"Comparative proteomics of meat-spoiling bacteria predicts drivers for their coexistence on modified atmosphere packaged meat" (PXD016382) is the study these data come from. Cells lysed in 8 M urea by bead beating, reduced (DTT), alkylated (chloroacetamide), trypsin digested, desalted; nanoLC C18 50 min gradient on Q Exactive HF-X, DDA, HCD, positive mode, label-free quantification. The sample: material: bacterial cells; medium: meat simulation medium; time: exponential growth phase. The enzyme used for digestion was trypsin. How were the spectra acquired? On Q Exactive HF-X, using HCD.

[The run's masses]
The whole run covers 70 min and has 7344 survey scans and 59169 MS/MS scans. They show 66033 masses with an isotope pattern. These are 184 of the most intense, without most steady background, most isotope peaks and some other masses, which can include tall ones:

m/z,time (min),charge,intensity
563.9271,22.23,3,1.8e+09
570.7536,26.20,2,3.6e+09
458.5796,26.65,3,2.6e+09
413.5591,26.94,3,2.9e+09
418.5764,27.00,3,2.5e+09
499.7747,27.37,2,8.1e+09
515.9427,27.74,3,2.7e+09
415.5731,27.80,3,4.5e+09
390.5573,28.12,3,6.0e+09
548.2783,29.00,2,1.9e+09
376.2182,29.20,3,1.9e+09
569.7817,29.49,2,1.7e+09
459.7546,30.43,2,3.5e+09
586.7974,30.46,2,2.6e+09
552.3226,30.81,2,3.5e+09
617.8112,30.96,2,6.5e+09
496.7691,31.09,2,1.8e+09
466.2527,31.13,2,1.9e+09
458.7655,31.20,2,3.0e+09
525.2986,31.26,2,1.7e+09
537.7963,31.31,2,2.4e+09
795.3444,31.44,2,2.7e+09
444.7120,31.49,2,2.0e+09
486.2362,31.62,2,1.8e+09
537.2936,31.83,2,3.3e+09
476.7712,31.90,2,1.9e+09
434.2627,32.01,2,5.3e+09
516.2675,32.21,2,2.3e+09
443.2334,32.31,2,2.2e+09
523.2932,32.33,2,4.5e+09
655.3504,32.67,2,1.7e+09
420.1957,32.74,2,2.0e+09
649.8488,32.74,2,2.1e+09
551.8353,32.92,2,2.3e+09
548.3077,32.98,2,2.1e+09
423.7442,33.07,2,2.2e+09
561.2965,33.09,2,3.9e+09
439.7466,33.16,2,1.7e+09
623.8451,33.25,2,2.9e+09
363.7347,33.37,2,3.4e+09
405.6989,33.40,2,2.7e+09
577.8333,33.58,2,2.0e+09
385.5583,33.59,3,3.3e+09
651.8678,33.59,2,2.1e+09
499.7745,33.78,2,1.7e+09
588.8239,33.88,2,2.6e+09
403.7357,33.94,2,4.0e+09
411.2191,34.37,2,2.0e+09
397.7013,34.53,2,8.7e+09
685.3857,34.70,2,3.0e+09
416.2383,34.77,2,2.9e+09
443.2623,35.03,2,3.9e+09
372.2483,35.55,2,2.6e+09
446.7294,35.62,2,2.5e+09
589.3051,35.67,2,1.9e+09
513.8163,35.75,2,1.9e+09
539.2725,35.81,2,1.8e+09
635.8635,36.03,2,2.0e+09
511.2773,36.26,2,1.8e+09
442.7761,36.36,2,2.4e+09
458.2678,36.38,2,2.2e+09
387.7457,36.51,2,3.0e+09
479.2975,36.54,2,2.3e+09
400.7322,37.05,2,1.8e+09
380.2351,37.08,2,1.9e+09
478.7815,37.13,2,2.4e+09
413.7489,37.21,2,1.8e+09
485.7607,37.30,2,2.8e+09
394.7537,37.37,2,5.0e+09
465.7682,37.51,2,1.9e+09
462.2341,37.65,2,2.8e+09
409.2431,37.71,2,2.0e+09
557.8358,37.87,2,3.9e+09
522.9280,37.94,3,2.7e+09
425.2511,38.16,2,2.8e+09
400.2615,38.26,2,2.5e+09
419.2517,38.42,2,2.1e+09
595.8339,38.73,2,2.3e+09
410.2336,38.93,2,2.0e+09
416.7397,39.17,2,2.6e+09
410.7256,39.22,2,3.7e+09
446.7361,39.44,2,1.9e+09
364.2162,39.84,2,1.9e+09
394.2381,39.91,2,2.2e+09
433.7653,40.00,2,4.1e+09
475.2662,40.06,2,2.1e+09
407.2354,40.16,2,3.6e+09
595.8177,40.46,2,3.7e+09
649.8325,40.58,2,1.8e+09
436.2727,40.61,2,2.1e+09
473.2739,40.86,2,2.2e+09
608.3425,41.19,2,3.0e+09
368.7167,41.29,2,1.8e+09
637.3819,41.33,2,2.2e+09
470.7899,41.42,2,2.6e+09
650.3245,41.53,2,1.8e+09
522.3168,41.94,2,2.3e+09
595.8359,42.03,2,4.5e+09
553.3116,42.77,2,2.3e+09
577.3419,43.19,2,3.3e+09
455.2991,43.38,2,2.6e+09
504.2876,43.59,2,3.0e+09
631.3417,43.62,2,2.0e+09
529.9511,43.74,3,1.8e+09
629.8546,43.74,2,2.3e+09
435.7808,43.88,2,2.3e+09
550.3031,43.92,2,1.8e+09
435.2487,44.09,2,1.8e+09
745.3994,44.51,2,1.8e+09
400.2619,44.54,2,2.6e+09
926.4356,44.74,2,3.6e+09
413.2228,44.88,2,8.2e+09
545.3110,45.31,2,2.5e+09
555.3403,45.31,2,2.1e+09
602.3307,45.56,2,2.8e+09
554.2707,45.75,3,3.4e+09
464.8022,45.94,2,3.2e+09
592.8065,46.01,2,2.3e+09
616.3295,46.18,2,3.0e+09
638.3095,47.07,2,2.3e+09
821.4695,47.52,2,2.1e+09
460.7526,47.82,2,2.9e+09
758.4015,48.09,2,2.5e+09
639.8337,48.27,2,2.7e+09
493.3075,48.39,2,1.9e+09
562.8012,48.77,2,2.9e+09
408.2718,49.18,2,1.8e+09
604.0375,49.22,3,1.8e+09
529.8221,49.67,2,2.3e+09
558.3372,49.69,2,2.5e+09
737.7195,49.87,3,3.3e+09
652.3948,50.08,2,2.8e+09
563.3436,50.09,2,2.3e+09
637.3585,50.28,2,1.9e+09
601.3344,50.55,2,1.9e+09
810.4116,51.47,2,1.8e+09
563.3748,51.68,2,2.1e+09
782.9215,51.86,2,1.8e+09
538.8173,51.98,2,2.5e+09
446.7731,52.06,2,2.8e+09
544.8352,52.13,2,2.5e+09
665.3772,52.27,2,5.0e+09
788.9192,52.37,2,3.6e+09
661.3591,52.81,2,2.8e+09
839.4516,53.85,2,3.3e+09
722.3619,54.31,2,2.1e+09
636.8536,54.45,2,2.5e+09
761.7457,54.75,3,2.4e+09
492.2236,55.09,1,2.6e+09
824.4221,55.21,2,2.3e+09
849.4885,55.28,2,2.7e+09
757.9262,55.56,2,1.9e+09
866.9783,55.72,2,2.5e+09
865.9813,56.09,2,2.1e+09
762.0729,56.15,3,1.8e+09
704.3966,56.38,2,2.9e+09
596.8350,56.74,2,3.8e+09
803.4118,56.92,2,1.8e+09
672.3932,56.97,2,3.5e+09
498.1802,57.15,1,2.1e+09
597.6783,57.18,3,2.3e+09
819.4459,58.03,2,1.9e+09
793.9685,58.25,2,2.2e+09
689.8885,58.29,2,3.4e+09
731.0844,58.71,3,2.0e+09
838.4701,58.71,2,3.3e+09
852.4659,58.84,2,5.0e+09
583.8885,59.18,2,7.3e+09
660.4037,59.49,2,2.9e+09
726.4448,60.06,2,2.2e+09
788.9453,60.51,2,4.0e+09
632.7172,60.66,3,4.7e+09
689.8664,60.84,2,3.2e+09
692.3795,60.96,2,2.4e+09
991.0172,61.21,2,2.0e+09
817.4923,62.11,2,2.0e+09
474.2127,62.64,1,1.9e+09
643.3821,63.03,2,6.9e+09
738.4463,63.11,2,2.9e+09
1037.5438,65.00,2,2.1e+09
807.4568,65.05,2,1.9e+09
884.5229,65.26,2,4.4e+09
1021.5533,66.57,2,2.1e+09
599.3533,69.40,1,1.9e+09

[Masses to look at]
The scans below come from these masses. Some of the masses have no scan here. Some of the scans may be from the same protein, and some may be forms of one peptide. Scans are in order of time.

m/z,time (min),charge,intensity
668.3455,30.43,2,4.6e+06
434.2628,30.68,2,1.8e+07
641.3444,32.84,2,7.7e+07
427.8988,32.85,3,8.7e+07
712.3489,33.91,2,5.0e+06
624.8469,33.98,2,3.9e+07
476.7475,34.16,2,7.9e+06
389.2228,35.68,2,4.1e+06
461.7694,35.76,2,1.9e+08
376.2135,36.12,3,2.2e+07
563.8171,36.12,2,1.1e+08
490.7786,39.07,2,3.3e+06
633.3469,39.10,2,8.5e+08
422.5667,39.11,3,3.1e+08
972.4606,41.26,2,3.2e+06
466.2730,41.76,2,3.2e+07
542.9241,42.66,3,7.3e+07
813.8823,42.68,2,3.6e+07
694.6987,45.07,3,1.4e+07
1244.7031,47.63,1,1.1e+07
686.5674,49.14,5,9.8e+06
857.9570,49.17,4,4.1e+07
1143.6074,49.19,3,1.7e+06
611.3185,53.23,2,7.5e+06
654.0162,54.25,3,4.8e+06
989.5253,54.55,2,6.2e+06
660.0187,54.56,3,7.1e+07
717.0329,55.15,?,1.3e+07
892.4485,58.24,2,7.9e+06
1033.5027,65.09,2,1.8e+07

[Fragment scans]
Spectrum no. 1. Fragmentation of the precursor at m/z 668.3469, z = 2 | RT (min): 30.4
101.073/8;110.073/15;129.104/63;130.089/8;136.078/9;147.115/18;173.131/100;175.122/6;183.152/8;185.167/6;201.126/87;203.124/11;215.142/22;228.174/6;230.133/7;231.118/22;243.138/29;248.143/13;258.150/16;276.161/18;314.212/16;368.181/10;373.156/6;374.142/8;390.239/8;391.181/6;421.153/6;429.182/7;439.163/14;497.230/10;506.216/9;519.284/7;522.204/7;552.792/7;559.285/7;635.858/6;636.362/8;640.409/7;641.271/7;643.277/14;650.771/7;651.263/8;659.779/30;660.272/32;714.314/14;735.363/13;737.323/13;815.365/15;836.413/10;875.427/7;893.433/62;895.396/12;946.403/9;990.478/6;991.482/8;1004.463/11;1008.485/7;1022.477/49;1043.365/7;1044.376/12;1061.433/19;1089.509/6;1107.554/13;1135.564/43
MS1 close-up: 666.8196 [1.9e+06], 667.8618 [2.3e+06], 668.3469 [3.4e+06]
Candidates:
1. TVIEGTTDEATAK - 99%
Peaks accounted for:
147.115: y1
390.239: y4
519.284: y5
735.363: y7
368.181: y7²⁺
836.413: y8
893.433: y9
1022.477: y10
1135.564: y11
201.126: b2
314.212: b3
129.104: y1-H2O
130.089: y1-NH3
875.427: y9-H2O
1004.463: y10-H2O
559.285: y11-H2O²⁺
173.131: a2
215.142: int IE-CO
243.138: int IE

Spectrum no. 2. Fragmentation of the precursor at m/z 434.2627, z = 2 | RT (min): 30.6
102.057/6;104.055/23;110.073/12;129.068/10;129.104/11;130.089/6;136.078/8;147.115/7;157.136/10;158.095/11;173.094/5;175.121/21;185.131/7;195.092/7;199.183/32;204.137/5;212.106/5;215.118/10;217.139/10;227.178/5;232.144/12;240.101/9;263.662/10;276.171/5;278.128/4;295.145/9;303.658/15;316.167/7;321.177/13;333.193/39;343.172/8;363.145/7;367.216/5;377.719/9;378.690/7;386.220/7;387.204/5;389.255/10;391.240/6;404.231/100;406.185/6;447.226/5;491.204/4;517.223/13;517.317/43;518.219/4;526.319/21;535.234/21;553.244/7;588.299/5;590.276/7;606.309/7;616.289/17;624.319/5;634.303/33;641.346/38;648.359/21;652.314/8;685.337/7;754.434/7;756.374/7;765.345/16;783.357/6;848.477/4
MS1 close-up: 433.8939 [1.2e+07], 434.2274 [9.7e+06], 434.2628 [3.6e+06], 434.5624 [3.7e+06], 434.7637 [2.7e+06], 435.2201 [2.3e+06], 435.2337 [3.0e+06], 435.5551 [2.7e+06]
Candidates:
1. LIDHLTR - 99%
Peaks accounted for:
175.121: y1
276.171: y2
389.255: y3
526.319: y4
263.662: y4²⁺
641.346: y5
321.177: y5²⁺
754.434: y6
377.719: y6²⁺
227.178: b2
158.095: y1-NH3
624.319: y5-NH3
199.183: a2
110.073: immonium H

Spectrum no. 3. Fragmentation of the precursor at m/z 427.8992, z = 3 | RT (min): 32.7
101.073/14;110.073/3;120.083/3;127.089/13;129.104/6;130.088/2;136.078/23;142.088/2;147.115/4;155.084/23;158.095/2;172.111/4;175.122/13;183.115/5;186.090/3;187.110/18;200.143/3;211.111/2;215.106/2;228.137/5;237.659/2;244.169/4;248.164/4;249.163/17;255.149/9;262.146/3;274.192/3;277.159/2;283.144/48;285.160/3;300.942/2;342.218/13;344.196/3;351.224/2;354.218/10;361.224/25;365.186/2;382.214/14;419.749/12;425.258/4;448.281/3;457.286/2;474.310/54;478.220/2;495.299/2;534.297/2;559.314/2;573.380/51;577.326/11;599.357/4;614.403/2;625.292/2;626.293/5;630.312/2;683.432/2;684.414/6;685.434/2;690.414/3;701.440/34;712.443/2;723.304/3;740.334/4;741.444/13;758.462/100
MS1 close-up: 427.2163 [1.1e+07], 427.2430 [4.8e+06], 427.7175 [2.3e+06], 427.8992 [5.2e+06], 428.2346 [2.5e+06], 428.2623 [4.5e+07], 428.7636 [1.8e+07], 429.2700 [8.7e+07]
Candidates:
1. DVAM[+15.9949]HIAAVNPK - 90%
Peaks accounted for:
147.115: y1
244.169: y2
457.286: y4
599.357: y6
712.443: y7
425.258: y8²⁺
534.297: y10²⁺
215.106: b2
129.104: y1-H2O
130.088: y1-NH3
187.110: a2
110.073: immonium H

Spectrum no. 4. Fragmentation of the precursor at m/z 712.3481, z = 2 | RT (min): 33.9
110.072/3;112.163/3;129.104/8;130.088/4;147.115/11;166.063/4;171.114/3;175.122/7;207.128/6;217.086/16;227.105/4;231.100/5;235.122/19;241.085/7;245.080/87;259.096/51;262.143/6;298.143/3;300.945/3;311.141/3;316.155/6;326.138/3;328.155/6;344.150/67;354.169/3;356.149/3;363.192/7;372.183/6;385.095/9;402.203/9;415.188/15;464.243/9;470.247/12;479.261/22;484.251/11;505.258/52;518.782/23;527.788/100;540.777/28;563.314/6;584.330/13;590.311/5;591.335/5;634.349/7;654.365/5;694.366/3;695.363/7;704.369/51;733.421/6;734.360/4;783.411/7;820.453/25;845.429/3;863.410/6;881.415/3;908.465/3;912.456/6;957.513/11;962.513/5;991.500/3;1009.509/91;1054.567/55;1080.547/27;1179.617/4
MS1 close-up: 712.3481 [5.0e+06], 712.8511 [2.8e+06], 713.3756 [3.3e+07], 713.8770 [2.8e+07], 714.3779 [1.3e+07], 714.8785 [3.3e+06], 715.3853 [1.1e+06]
Candidates:
1. DEVAPEELAH[+57.0215]EK - 50%
2. DEVAPEELAHE[+57.0215]K - 20%
Peaks accounted for (top candidate):
147.115: y1
470.247: y3
654.365: y5
783.411: y6
912.456: y7
1009.509: y8
505.258: y8²⁺
1080.547: y9
540.777: y9²⁺
1179.617: y10
590.311: y10²⁺
245.080: b2
344.150: b3
415.188: b4
129.104: y1-H2O
130.088: y1-NH3
991.500: y8-H2O
326.138: b3-H2O
217.086: a2
316.155: a3
171.114: int VA
227.105: int PE
231.100: int EE-CO
241.085: int EE-H2O
259.096: int EE
298.143: int APE
354.169: int EEL-H2O
356.149: int PEE
372.183: int EEL
734.360: int PEELAH[+57.0215]
110.072: immonium H

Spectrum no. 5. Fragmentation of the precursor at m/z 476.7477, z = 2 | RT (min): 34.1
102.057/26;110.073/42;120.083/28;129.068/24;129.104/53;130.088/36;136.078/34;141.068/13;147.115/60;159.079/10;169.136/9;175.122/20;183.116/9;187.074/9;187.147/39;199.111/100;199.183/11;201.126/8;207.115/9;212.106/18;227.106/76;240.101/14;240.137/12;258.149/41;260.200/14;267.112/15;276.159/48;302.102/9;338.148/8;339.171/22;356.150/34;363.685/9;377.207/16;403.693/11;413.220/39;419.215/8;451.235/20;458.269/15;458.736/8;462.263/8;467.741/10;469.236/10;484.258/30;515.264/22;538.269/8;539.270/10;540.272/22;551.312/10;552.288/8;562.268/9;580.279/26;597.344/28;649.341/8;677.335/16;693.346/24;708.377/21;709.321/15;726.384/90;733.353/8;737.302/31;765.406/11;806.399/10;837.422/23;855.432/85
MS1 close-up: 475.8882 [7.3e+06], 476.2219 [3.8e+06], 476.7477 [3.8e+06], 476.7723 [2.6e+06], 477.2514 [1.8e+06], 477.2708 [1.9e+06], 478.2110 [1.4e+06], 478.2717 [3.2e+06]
Candidates:
1. PEELAHEK - 99%
Peaks accounted for:
147.115: y1
276.159: y2
413.220: y3
484.258: y4
597.344: y5
726.384: y6
855.432: y7
227.106: b2
356.150: b3
469.236: b4
540.272: b5
677.335: b6
339.171: b6²⁺
403.693: b7²⁺
129.104: y1-H2O
130.088: y1-NH3
258.149: y2-H2O
708.377: y6-H2O
837.422: y7-H2O
419.215: y7-H2O²⁺
199.111: a2
649.341: a6
467.741: prec-H2O²⁺
267.112: int HE
338.148: int AHE
451.235: int ELAH
102.057: immonium E
110.073: immonium H

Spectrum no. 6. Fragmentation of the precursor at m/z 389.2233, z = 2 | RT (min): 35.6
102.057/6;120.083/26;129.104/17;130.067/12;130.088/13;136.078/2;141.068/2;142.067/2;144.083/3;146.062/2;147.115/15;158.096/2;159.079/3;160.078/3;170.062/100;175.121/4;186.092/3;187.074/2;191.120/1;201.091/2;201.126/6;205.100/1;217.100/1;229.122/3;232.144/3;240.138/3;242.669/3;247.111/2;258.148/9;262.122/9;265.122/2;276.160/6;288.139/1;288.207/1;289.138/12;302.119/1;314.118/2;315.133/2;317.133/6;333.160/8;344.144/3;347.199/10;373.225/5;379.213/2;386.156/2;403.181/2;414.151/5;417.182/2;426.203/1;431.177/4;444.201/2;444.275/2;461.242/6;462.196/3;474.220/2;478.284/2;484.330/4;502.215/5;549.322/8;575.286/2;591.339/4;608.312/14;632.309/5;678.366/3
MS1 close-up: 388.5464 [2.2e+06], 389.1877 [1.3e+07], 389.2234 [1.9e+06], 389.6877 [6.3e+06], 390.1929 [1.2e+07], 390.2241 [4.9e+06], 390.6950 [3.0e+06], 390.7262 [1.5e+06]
Candidates:
1. VEAVFGR - 99%
Peaks accounted for:
175.121: y1
232.144: y2
379.213: y3
478.284: y4
549.322: y5
678.366: y6
229.122: b2
158.096: y1-NH3
201.126: a2
102.057: immonium E
120.083: immonium F

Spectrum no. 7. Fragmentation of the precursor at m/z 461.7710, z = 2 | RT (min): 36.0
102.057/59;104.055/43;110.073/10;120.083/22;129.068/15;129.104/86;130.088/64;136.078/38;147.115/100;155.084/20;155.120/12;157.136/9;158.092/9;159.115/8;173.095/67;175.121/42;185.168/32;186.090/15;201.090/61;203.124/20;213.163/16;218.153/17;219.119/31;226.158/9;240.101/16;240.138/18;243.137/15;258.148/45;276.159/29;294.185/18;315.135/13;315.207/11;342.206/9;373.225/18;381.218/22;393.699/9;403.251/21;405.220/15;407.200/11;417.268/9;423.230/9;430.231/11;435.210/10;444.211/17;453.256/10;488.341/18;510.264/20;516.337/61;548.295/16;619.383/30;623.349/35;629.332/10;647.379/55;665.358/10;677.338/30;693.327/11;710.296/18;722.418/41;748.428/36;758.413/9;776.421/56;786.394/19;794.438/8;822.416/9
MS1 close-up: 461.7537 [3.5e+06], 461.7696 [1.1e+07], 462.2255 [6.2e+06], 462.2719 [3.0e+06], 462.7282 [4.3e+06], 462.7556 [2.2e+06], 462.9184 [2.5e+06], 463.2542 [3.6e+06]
Candidates:
1. RFVIMEK - 95%
Peaks accounted for:
147.115: y1
276.159: y2
407.200: y3
403.251: b3
516.337: b4
647.379: b5
776.421: b6
129.104: y1-H2O
130.088: y1-NH3
258.148: y2-H2O
758.413: b6-H2O
488.341: a4
619.383: a5
748.428: a6
453.256: prec-NH3²⁺
102.057: immonium E
104.055: immonium M
120.083: immonium F

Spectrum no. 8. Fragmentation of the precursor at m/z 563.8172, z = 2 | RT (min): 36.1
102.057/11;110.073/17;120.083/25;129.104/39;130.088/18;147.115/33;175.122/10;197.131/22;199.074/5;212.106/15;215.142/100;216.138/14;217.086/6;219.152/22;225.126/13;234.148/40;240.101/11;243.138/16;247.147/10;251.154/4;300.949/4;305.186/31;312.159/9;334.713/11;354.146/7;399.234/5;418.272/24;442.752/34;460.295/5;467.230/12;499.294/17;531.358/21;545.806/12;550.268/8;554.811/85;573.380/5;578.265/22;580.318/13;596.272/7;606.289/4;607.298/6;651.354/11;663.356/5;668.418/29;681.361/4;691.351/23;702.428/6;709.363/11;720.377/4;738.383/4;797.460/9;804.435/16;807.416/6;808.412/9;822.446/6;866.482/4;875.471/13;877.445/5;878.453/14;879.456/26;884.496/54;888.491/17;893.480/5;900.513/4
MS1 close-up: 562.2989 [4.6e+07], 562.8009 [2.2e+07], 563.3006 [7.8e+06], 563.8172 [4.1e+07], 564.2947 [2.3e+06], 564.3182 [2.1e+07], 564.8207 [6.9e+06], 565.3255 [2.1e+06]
Candidates:
1. ELSEHLLASK - 99%
Peaks accounted for:
147.115: y1
234.148: y2
305.186: y3
418.272: y4
531.358: y5
668.418: y6
334.713: y6²⁺
797.460: y7
399.234: y7²⁺
884.496: y8
442.752: y8²⁺
499.294: y9²⁺
243.138: b2
596.272: b5
709.363: b6
822.446: b7
893.480: b8
129.104: y1-H2O
130.088: y1-NH3
216.138: y2-H2O
866.482: y8-H2O
225.126: b2-H2O
312.159: b3-H2O
578.265: b5-H2O
691.351: b6-H2O
804.435: b7-H2O
875.471: b8-H2O
102.057: a1
215.142: a2
554.811: prec-H2O²⁺
199.074: int SE-H2O
217.086: int SE
251.154: int HL
354.146: int SEH
467.230: int LSEH
110.073: immonium H

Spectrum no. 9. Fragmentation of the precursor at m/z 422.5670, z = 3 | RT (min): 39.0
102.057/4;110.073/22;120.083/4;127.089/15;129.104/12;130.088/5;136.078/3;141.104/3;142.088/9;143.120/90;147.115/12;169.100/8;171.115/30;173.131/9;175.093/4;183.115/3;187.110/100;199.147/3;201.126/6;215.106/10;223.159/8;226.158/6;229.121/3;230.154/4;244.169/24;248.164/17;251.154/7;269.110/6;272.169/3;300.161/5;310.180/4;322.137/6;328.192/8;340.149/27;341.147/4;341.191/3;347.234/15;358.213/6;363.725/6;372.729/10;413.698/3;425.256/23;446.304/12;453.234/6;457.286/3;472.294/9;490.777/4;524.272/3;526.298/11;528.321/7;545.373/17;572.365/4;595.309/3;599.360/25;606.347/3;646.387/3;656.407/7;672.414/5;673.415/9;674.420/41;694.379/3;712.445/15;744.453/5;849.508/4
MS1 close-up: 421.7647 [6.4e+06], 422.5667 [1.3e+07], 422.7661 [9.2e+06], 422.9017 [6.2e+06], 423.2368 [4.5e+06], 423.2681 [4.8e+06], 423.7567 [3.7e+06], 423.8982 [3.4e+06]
Relative to scan 3, the neutral mass is about 16.00 Da lighter. Recurring here: scan 3's b2, y1, y2, y4, y6, y7 and y8²⁺. Moved by the same mass, divided by the ion's charge: scan 3's y10²⁺ to 526.298.
Candidates:
1. DVAMHIAAVNPK - 99%
Peaks accounted for:
147.115: y1
244.169: y2
358.213: y3
457.286: y4
528.321: y5
599.360: y6
712.445: y7
849.508: y8
425.256: y8²⁺
490.777: y9²⁺
526.298: y10²⁺
215.106: b2
129.104: y1-H2O
130.088: y1-NH3
226.158: y2-H2O
341.191: y3-NH3
187.110: a2
340.149: int AMH
453.234: int AMHI
110.073: immonium H

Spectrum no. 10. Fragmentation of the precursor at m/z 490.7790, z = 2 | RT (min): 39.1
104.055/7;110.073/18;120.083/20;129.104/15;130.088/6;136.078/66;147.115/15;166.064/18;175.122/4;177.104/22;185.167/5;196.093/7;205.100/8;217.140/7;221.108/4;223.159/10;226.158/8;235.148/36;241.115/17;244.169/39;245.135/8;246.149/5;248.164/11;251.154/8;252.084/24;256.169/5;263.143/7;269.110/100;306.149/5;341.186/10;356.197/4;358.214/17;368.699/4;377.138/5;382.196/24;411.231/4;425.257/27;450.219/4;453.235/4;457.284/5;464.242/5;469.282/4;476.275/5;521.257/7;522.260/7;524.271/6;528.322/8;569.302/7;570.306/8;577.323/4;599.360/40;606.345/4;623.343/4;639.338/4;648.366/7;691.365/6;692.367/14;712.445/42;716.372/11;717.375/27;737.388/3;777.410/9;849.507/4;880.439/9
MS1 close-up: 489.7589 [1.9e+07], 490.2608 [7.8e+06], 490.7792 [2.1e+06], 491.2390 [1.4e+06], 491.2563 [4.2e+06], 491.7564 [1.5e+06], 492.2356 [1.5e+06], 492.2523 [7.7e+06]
Relative to scan 9, the neutral mass is about 285.14 Da lighter. Shared peaks include that scan's y2, y3, y4, y5, y6, y7, y8 and y8²⁺.
Candidates:
1. MHIAAVNPK - 99%
Peaks accounted for:
147.115: y1
244.169: y2
358.214: y3
457.284: y4
528.322: y5
599.360: y6
712.445: y7
849.507: y8
425.257: y8²⁺
269.110: b2
382.196: b3
453.235: b4
524.271: b5
623.343: b6
737.388: b7
129.104: y1-H2O
130.088: y1-NH3
226.158: y2-H2O
341.186: y3-NH3
241.115: a2
223.159: int HI-CO
251.154: int HI
256.169: int IAA
356.197: int AAVN
104.055: immonium M
110.073: immonium H

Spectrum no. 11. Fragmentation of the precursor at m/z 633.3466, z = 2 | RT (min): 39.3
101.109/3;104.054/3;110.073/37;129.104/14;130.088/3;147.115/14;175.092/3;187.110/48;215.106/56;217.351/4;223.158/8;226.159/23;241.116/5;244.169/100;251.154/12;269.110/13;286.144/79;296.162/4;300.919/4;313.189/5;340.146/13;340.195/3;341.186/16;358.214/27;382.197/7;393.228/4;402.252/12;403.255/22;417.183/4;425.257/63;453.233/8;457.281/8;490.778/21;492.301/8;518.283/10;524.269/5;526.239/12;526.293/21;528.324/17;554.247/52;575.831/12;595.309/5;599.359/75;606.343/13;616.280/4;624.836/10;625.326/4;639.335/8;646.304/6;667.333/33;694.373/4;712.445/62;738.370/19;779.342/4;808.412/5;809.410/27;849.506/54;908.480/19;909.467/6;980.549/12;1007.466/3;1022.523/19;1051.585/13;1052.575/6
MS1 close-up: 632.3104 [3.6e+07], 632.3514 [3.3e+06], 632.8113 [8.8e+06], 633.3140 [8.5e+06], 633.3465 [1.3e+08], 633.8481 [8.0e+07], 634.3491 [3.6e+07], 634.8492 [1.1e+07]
The same neutral mass as scan 9, in a different charge state and at about the same time. Recurring here: scan 9's y4, y5, y6, y7, y8, y8²⁺, y9²⁺ and y10²⁺.
Candidates:
1. DVAMHIAAVNPK - 99%
Peaks accounted for:
147.115: y1
244.169: y2
358.214: y3
457.281: y4
528.324: y5
599.359: y6
712.445: y7
849.506: y8
425.257: y8²⁺
980.549: y9
490.778: y9²⁺
1051.585: y10
526.293: y10²⁺
575.831: y11²⁺
215.106: b2
286.144: b3
417.183: b4
554.247: b5
667.333: b6
738.370: b7
809.410: b8
908.480: b9
1022.523: b10
129.104: y1-H2O
130.088: y1-NH3
226.159: y2-H2O
341.186: y3-NH3
187.110: a2
639.335: a6
624.836: prec-NH3²⁺
223.158: int HI-CO
241.116: int MH-CO
251.154: int HI
269.110: int MH
340.146: int AMH
382.197: int MHI
393.228: int HIAA
453.233: int AMHI
101.109: immonium K
104.054: immonium M
110.073: immonium H

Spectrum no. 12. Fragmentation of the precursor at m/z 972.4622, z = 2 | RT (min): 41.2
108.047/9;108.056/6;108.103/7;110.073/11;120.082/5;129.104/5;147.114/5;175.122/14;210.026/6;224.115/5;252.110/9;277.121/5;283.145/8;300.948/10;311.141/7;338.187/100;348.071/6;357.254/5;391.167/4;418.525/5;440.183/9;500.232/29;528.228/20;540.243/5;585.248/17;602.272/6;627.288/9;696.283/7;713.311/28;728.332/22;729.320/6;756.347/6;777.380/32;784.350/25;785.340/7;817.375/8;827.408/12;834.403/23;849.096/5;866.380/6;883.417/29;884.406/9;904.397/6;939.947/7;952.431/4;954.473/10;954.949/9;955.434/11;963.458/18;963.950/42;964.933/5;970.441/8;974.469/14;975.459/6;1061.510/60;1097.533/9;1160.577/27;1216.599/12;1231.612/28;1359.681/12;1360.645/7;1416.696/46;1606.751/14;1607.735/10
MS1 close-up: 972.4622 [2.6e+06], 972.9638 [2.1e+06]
Candidates:
1. FENHGQAVSFVTSSDYR - 99%
Peaks accounted for:
175.122: y1
338.187: y2
540.243: y4
627.288: y5
728.332: y6
827.408: y7
974.469: y8
1061.510: y9
1160.577: y10
1231.612: y11
1359.681: y12
1416.696: y13
777.380: y14²⁺
834.403: y15²⁺
277.121: b2
391.167: b3
528.228: b4
585.248: b5
713.311: b6
784.350: b7
883.417: b8
970.441: b9
1216.599: b11
1606.751: b15
696.283: b6-NH3
866.380: b8-NH3
952.431: b9-H2O
500.232: a4
756.347: a7
963.458: prec-H2O²⁺
963.950: prec-NH3²⁺
224.115: int NH-CO
252.110: int NH
110.073: immonium H
120.082: immonium F

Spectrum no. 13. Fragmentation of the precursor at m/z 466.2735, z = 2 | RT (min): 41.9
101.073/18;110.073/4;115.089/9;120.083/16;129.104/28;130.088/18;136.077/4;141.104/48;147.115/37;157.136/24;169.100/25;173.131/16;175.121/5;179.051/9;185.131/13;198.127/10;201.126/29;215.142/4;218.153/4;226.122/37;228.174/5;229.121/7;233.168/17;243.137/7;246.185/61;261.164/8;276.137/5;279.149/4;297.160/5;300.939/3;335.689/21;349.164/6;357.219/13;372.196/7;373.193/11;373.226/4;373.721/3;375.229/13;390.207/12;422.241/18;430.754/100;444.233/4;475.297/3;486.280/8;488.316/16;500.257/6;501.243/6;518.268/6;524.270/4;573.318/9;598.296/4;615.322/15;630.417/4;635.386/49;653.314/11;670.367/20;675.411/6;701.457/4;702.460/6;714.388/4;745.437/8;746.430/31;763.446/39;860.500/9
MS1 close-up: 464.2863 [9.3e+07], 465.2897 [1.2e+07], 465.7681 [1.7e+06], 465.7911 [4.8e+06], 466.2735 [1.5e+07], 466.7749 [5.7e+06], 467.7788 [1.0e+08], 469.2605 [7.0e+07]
Candidates:
1. APQFIEVK - 99%
Peaks accounted for:
147.115: y1
246.185: y2
375.229: y3
488.316: y4
635.386: y5
763.446: y6
860.500: y7
430.754: y7²⁺
169.100: b2
297.160: b3
444.233: b4
129.104: y1-H2O
130.088: y1-NH3
228.174: y2-H2O
357.219: y3-H2O
745.437: y6-H2O
373.226: y6-H2O²⁺
422.241: y7-NH3²⁺
279.149: b3-H2O
141.104: a2
198.127: int PQ-CO
201.126: int EV-CO
215.142: int IE-CO
226.122: int PQ
229.121: int EV
233.168: int FI-CO
243.137: int IE
261.164: int FI
276.137: int QF
372.196: int FIE-H2O
373.193: int PQF
390.207: int FIE
486.280: int PQFI
518.268: int QFIE
615.322: int PQFIE
714.388: int PQFIEV
101.073: immonium Q
120.083: immonium F

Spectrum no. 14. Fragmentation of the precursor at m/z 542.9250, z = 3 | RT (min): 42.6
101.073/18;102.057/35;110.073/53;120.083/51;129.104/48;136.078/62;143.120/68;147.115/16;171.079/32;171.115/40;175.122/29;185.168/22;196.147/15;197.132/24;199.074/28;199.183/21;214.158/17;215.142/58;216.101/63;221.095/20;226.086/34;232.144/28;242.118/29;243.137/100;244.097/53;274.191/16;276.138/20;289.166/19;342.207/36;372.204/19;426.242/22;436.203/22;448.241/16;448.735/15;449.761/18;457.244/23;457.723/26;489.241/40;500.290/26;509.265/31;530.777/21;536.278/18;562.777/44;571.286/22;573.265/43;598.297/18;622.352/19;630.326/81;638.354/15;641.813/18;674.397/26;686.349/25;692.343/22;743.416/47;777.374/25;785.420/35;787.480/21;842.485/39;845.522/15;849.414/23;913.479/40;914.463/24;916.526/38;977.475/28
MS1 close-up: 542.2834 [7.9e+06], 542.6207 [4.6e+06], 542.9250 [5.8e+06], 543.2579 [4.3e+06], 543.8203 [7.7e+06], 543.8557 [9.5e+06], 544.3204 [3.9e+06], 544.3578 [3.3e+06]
Candidates:
1. NETSAFGAYLHM[+15.9949]GGR - 99%
Peaks accounted for:
175.122: y1
232.144: y2
289.166: y3
436.203: y4
573.265: y5
686.349: y6
849.414: y7
977.475: y9
489.241: y9²⁺
562.777: y10²⁺
598.297: y11²⁺
641.813: y12²⁺
692.343: y13²⁺
244.097: b2
372.204: y4-CH4SO
509.265: y5-CH4SO
622.352: y6-CH4SO
785.420: y7-CH4SO
913.479: y9-CH4SO
457.244: y9-CH4SO²⁺
530.777: y10-CH4SO²⁺
226.086: b2-H2O
216.101: a2
276.138: int AFG
102.057: immonium E
110.073: immonium H
120.083: immonium F
136.078: immonium Y
Probably mixed in: LEVISPVDGR (2+), giving b2 243.137, b3 342.207, y6 630.326, y7 743.416, y8 842.485

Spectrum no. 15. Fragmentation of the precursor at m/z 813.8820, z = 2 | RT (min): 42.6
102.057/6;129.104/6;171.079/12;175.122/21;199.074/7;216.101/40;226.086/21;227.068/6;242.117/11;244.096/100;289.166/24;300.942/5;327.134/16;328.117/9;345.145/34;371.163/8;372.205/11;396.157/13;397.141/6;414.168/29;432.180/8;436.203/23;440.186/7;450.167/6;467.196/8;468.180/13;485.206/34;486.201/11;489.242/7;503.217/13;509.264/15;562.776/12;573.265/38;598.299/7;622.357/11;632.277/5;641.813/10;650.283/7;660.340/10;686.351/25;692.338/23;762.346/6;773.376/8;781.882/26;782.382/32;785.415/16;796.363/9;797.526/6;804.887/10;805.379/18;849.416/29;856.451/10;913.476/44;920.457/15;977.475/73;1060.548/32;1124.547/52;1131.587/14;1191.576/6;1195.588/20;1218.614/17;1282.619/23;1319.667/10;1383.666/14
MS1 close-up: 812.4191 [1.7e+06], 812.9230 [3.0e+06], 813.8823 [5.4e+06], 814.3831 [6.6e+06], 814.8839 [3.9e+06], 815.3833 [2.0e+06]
Same neutral mass as scan 14, at another charge and at about the same time. Recurring here: scan 14's y6, y7, y9, y9²⁺, y10²⁺, y11²⁺, y12²⁺ and y13²⁺.
Candidates:
1. NETSAFGAYLHM[+15.9949]GGR - 99%
Peaks accounted for:
175.122: y1
289.166: y3
436.203: y4
573.265: y5
686.351: y6
849.416: y7
920.457: y8
977.475: y9
489.242: y9²⁺
1124.547: y10
562.776: y10²⁺
1195.588: y11
598.299: y11²⁺
1282.619: y12
641.813: y12²⁺
1383.666: y13
692.338: y13²⁺
244.096: b2
345.145: b3
432.180: b4
503.217: b5
650.283: b6
372.205: y4-CH4SO
509.264: y5-CH4SO
785.415: y7-CH4SO
856.451: y8-CH4SO
913.476: y9-CH4SO
1060.548: y10-CH4SO
1131.587: y11-CH4SO
1218.614: y12-CH4SO
1319.667: y13-CH4SO
660.340: y13-CH4SO²⁺
226.086: b2-H2O
227.068: b2-NH3
327.134: b3-H2O
328.117: b3-NH3
414.168: b4-H2O
485.206: b5-H2O
632.277: b6-H2O
216.101: a2
781.882: prec-CH4SO²⁺
102.057: immonium E
782.382: prec-CH4SO²⁺ isotope

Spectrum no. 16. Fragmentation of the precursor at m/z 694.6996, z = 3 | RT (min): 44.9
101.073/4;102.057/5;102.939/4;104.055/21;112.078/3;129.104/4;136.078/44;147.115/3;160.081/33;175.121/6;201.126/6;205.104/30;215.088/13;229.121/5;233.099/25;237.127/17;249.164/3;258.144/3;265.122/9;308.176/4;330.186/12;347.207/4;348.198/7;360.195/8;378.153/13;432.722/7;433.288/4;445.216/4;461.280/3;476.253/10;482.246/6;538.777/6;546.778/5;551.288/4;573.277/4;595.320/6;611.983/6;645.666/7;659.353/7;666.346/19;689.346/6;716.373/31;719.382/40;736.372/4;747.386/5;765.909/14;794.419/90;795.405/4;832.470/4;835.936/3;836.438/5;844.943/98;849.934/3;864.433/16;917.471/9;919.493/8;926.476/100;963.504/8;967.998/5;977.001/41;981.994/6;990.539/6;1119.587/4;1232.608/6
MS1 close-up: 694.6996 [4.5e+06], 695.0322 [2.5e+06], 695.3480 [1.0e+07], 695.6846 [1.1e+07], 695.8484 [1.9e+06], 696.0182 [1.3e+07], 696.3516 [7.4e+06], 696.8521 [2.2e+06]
Candidates:
1. VAHPTTEQVEASLPAFEQK - 99%
Peaks accounted for:
147.115: y1
551.288: y4
719.382: y6
360.195: y6²⁺
832.470: y7
919.493: y8
990.539: y9
1119.587: y10
308.176: b3
736.372: b7
864.433: b8
432.722: b8²⁺
963.504: b9
546.778: b10²⁺
129.104: y1-H2O
1232.608: b12-H2O
836.438: a8
101.073: immonium Q
102.057: immonium E

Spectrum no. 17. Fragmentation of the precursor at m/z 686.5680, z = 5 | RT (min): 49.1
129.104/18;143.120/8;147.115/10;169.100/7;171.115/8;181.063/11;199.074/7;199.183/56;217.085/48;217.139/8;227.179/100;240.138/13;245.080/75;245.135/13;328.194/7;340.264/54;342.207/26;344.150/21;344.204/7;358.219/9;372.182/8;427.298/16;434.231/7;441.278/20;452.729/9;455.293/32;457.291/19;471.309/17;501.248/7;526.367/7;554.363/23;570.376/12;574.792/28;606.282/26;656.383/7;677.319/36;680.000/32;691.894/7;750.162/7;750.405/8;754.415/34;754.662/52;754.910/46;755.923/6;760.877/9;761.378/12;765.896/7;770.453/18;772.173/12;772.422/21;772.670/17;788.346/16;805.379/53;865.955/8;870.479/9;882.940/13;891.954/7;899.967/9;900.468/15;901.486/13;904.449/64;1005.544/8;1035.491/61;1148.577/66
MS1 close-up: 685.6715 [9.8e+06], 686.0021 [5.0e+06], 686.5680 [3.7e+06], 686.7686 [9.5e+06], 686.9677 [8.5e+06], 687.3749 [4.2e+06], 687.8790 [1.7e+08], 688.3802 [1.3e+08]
Candidates:
1. DEVAPEELAHEKEVLTQQALNEGKPANIVEK - 90%
Peaks accounted for:
147.115: y1
770.453: y7
691.894: y13²⁺
755.923: y14²⁺
870.479: y16²⁺
1005.544: y27³⁺
245.080: b2
344.150: b3
129.104: y1-H2O
328.194: y6-H2O²⁺
217.085: a2

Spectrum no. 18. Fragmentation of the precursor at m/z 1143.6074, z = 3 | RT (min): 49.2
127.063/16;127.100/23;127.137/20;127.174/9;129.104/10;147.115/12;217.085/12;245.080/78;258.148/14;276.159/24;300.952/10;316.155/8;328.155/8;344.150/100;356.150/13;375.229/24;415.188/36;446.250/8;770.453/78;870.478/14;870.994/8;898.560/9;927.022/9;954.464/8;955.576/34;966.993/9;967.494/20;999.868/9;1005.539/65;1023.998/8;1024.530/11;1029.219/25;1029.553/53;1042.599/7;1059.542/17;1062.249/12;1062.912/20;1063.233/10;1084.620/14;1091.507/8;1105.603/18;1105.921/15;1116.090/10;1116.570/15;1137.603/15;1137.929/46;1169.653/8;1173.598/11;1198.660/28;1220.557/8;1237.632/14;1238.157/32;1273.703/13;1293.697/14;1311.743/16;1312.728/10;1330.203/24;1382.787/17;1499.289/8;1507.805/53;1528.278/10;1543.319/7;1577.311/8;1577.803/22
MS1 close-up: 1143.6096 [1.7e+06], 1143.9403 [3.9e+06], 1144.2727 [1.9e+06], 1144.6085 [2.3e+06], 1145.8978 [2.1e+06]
Same neutral mass as scan 17, in a different charge state and at about the same time. Shared peaks include scan 17's b2, b3, y1, y7 and y16²⁺.
Candidates:
1. DEVAPEELAHEKEVLTQQALNEGKPANIVEK - 99%
Peaks accounted for:
147.115: y1
276.159: y2
375.229: y3
770.453: y7
898.560: y8
955.576: y9
1084.620: y10
1198.660: y11
1311.743: y12
1382.787: y13
870.478: y16²⁺
927.022: y17²⁺
1169.653: y21²⁺
1273.703: y23²⁺
1507.805: y27²⁺
1543.319: y28²⁺
1029.219: y28³⁺
1062.249: y29³⁺
245.080: b2
344.150: b3
415.188: b4
954.464: b9
1091.507: b10
1220.557: b11
1059.542: b19²⁺
1116.090: b20²⁺
1237.632: b22²⁺
1330.203: b24²⁺
1577.311: b29²⁺
129.104: y1-H2O
258.148: y2-H2O
1499.289: y27-NH3²⁺
217.085: a2
316.155: a3
1137.603: prec-H2O³⁺
1137.929: prec-NH3³⁺
356.150: int PEE
1029.553: y28³⁺ isotope
1577.803: b29²⁺ isotope

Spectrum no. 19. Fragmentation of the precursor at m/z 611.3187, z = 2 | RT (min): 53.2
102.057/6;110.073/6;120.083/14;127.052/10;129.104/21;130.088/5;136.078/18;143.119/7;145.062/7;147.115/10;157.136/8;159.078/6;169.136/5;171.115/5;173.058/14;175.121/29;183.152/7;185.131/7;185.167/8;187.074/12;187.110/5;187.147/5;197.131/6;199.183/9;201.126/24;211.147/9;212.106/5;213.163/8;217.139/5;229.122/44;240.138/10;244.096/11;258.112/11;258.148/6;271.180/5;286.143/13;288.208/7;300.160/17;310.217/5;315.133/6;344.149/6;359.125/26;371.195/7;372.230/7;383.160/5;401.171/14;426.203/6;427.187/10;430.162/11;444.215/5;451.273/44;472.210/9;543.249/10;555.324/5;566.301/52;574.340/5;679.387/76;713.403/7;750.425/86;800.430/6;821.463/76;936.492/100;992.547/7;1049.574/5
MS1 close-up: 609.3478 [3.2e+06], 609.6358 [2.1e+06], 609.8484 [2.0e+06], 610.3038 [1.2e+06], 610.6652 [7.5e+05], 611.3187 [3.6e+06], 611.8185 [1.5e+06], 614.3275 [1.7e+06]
Candidates:
1. GDIDAAIDYLR - 99%
Peaks accounted for:
175.121: y1
288.208: y2
451.273: y3
566.301: y4
679.387: y5
750.425: y6
821.463: y7
936.492: y8
1049.574: y9
173.058: b2
286.143: b3
401.171: b4
472.210: b5
543.249: b6
271.180: y2-NH3
383.160: b4-H2O
145.062: a2
258.148: a3
444.215: a5
157.136: int AI-CO
159.078: int DA-CO
185.131: int AI
187.074: int DA
201.126: int DI-CO
229.122: int DI
258.112: int DAA
300.160: int IDA
344.149: int DID
371.195: int IDAA
136.078: immonium Y

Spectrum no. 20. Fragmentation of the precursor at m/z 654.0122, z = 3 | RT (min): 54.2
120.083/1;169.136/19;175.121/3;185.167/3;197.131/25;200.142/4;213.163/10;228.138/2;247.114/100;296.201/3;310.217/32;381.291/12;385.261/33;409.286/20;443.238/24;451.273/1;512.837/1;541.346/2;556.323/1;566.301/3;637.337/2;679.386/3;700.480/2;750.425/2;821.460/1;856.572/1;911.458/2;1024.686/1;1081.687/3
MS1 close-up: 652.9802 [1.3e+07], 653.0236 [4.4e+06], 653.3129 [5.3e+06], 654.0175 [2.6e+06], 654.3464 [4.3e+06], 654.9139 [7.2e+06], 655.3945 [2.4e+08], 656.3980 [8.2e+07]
Candidates:
1. KALVETN[-17.0265]GDIDAAIDYLR - 35%
Peaks accounted for:
175.121: y1
451.273: y3
566.301: y4
679.386: y5
750.425: y6
821.460: y7
200.142: b2
541.346: b5
911.458: b9
296.201: b3-NH3

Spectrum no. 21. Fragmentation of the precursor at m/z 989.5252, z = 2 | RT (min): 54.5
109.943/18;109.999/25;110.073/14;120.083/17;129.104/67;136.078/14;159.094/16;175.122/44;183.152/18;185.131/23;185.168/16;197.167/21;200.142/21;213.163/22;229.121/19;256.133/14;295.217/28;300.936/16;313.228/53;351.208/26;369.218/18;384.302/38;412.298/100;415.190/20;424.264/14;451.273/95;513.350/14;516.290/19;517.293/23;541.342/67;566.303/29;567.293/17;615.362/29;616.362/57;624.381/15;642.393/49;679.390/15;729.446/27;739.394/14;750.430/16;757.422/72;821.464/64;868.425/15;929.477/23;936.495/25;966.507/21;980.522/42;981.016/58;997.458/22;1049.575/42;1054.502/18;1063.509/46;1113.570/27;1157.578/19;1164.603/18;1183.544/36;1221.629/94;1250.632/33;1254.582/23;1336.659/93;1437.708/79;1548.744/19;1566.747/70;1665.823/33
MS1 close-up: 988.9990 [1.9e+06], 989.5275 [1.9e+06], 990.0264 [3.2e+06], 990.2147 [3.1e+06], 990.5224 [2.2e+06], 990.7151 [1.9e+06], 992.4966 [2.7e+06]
Relative to scan 19, this peptide measures about 756.41 Da heavier. The peaks in common include that scan's y1, y3, y4, y5, y6, y7, y8 and y9. Shifted by that mass: that scan's b2 to 929.477 (b9 here), b4 to 1157.578 (b11 here).
Candidates:
1. KALVETN[+0.9840]GDIDAAIDYLR - 99%
Peaks accounted for:
175.122: y1
451.273: y3
566.303: y4
679.390: y5
750.430: y6
821.464: y7
936.495: y8
1049.575: y9
1164.603: y10
1221.629: y11
1336.659: y12
1437.708: y13
1566.747: y14
1665.823: y15
200.142: b2
313.228: b3
412.298: b4
541.342: b5
642.393: b6
757.422: b7
929.477: b9
1157.578: b11
516.290: y9-H2O²⁺
1548.744: y14-H2O
295.217: b3-H2O
624.381: b6-H2O
384.302: a4
513.350: a5
980.522: prec-H2O²⁺
981.016: prec-NH3²⁺
185.131: int AL
185.168: int LV-CO
213.163: int LV
229.121: int VE
415.190: int DIDA
136.078: immonium Y

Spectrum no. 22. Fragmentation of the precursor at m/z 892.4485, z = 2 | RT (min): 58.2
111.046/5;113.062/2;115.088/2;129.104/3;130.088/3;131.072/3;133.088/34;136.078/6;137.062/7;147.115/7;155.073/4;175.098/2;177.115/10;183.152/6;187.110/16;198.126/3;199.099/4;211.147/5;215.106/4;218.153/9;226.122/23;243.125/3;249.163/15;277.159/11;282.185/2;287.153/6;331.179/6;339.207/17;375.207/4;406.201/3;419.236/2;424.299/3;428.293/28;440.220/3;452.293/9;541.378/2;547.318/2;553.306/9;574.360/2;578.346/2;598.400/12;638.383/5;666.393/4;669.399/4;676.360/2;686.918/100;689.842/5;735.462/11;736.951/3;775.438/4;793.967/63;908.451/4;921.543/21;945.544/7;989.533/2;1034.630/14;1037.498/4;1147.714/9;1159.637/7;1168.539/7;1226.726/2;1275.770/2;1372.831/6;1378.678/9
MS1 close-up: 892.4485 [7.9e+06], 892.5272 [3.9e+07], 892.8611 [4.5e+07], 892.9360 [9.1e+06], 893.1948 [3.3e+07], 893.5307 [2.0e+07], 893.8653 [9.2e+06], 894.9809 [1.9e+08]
Candidates:
1. YLEPIMETMEGTIEK - 90%
Peaks accounted for:
147.115: y1
547.318: y5
676.360: y6
908.451: y8
1037.498: y9
1168.539: y10
1378.678: y12
689.842: y12²⁺
277.159: b2
406.201: b3
129.104: y1-H2O
130.088: y1-NH3
249.163: a2
136.078: immonium Y

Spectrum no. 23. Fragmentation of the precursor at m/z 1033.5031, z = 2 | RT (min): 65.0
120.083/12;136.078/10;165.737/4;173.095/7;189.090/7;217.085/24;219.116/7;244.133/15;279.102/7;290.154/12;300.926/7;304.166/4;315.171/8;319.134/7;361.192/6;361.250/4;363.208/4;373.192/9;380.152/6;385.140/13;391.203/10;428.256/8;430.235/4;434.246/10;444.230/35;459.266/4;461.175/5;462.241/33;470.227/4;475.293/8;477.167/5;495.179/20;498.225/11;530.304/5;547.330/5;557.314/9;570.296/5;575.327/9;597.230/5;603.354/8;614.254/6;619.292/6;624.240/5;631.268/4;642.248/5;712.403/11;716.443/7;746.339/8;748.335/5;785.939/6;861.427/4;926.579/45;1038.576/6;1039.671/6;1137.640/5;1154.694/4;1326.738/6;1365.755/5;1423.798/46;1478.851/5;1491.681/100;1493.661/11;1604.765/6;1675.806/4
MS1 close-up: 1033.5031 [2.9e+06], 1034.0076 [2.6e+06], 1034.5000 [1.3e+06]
Candidates:
1. TAAFAIPMC[+57.0215]EIIEWEER - 99%
Peaks accounted for:
304.166: y2
619.292: y4
748.335: y5
861.427: y6
1491.681: y11
746.339: y11²⁺
1604.765: y12
1675.806: y13
173.095: b2
244.133: b3
391.203: b4
462.241: b5
575.327: b6
373.192: b4-H2O
444.230: b5-H2O
557.314: b6-H2O
363.208: a4
434.246: a5
547.330: a6
290.154: int AAF
361.192: int AAFA
631.268: int PMC[+57.0215]EI
120.083: immonium F

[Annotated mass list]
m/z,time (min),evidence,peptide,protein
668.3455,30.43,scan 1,TVIEGTTDEATAK,tsf
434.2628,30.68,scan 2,LIDHLTR,deaD
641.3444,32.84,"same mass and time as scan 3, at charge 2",DVAM[+15.9949]HIAAVNPK,tsf
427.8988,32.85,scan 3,DVAM[+15.9949]HIAAVNPK,tsf
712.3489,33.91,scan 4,DEVAPEELAH[+57.0215]EK (uncertain),"tsf, if the peptide is right"
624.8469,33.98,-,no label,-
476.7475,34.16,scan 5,PEELAHEK,tsf
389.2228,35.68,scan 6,VEAVFGR,deaD
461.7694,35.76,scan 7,RFVIMEK,tsf
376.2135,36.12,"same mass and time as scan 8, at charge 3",ELSEHLLASK,tsf
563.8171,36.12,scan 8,ELSEHLLASK,tsf
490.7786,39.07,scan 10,MHIAAVNPK,tsf
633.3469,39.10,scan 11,DVAMHIAAVNPK,tsf
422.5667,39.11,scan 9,DVAMHIAAVNPK,tsf
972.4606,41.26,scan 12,FENHGQAVSFVTSSDYR,deaD
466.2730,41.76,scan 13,APQFIEVK,deaD
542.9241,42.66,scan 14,NETSAFGAYLHM[+15.9949]GGR,tsf
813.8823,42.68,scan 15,NETSAFGAYLHM[+15.9949]GGR,tsf
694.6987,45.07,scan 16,VAHPTTEQVEASLPAFEQK,deaD
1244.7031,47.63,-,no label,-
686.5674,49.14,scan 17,DEVAPEELAHEKEVLTQQALNEGKPANIVEK,tsf
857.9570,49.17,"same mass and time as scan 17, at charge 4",DEVAPEELAHEKEVLTQQALNEGKPANIVEK,tsf
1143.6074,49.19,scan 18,DEVAPEELAHEKEVLTQQALNEGKPANIVEK,tsf
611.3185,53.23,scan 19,GDIDAAIDYLR,tsf
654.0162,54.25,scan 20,KALVETN[-17.0265]GDIDAAIDYLR (only a guess),"tsf, if the peptide is right"
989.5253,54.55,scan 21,KALVETN[+0.9840]GDIDAAIDYLR,tsf
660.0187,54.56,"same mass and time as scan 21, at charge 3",KALVETN[+0.9840]GDIDAAIDYLR,tsf
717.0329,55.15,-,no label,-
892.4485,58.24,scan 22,YLEPIMETMEGTIEK,deaD
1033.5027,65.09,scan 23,TAAFAIPMC[+57.0215]EIIEWEER,deaD

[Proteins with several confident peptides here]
- Scans 1, 3, 5, 7, 8, 9, 10, 11, 14, 15, 17, 18, 19 and 21: 10 peptides of Elongation factor Ts (tsf, A0A1D2K631). These scans cover residues 25-42, 95-104, 141-162, 167-191 and 196-226 of its 294 residues. Scans 4 and 20 may belong here too.
- Scans 2, 6, 12, 13, 16, 22 and 23: 7 peptides of RNA helicase (deaD, A0A1D2KMV1). These scans cover residues 55-71, 103-109, 133-139, 201-208 and 336-386 of its 495 residues.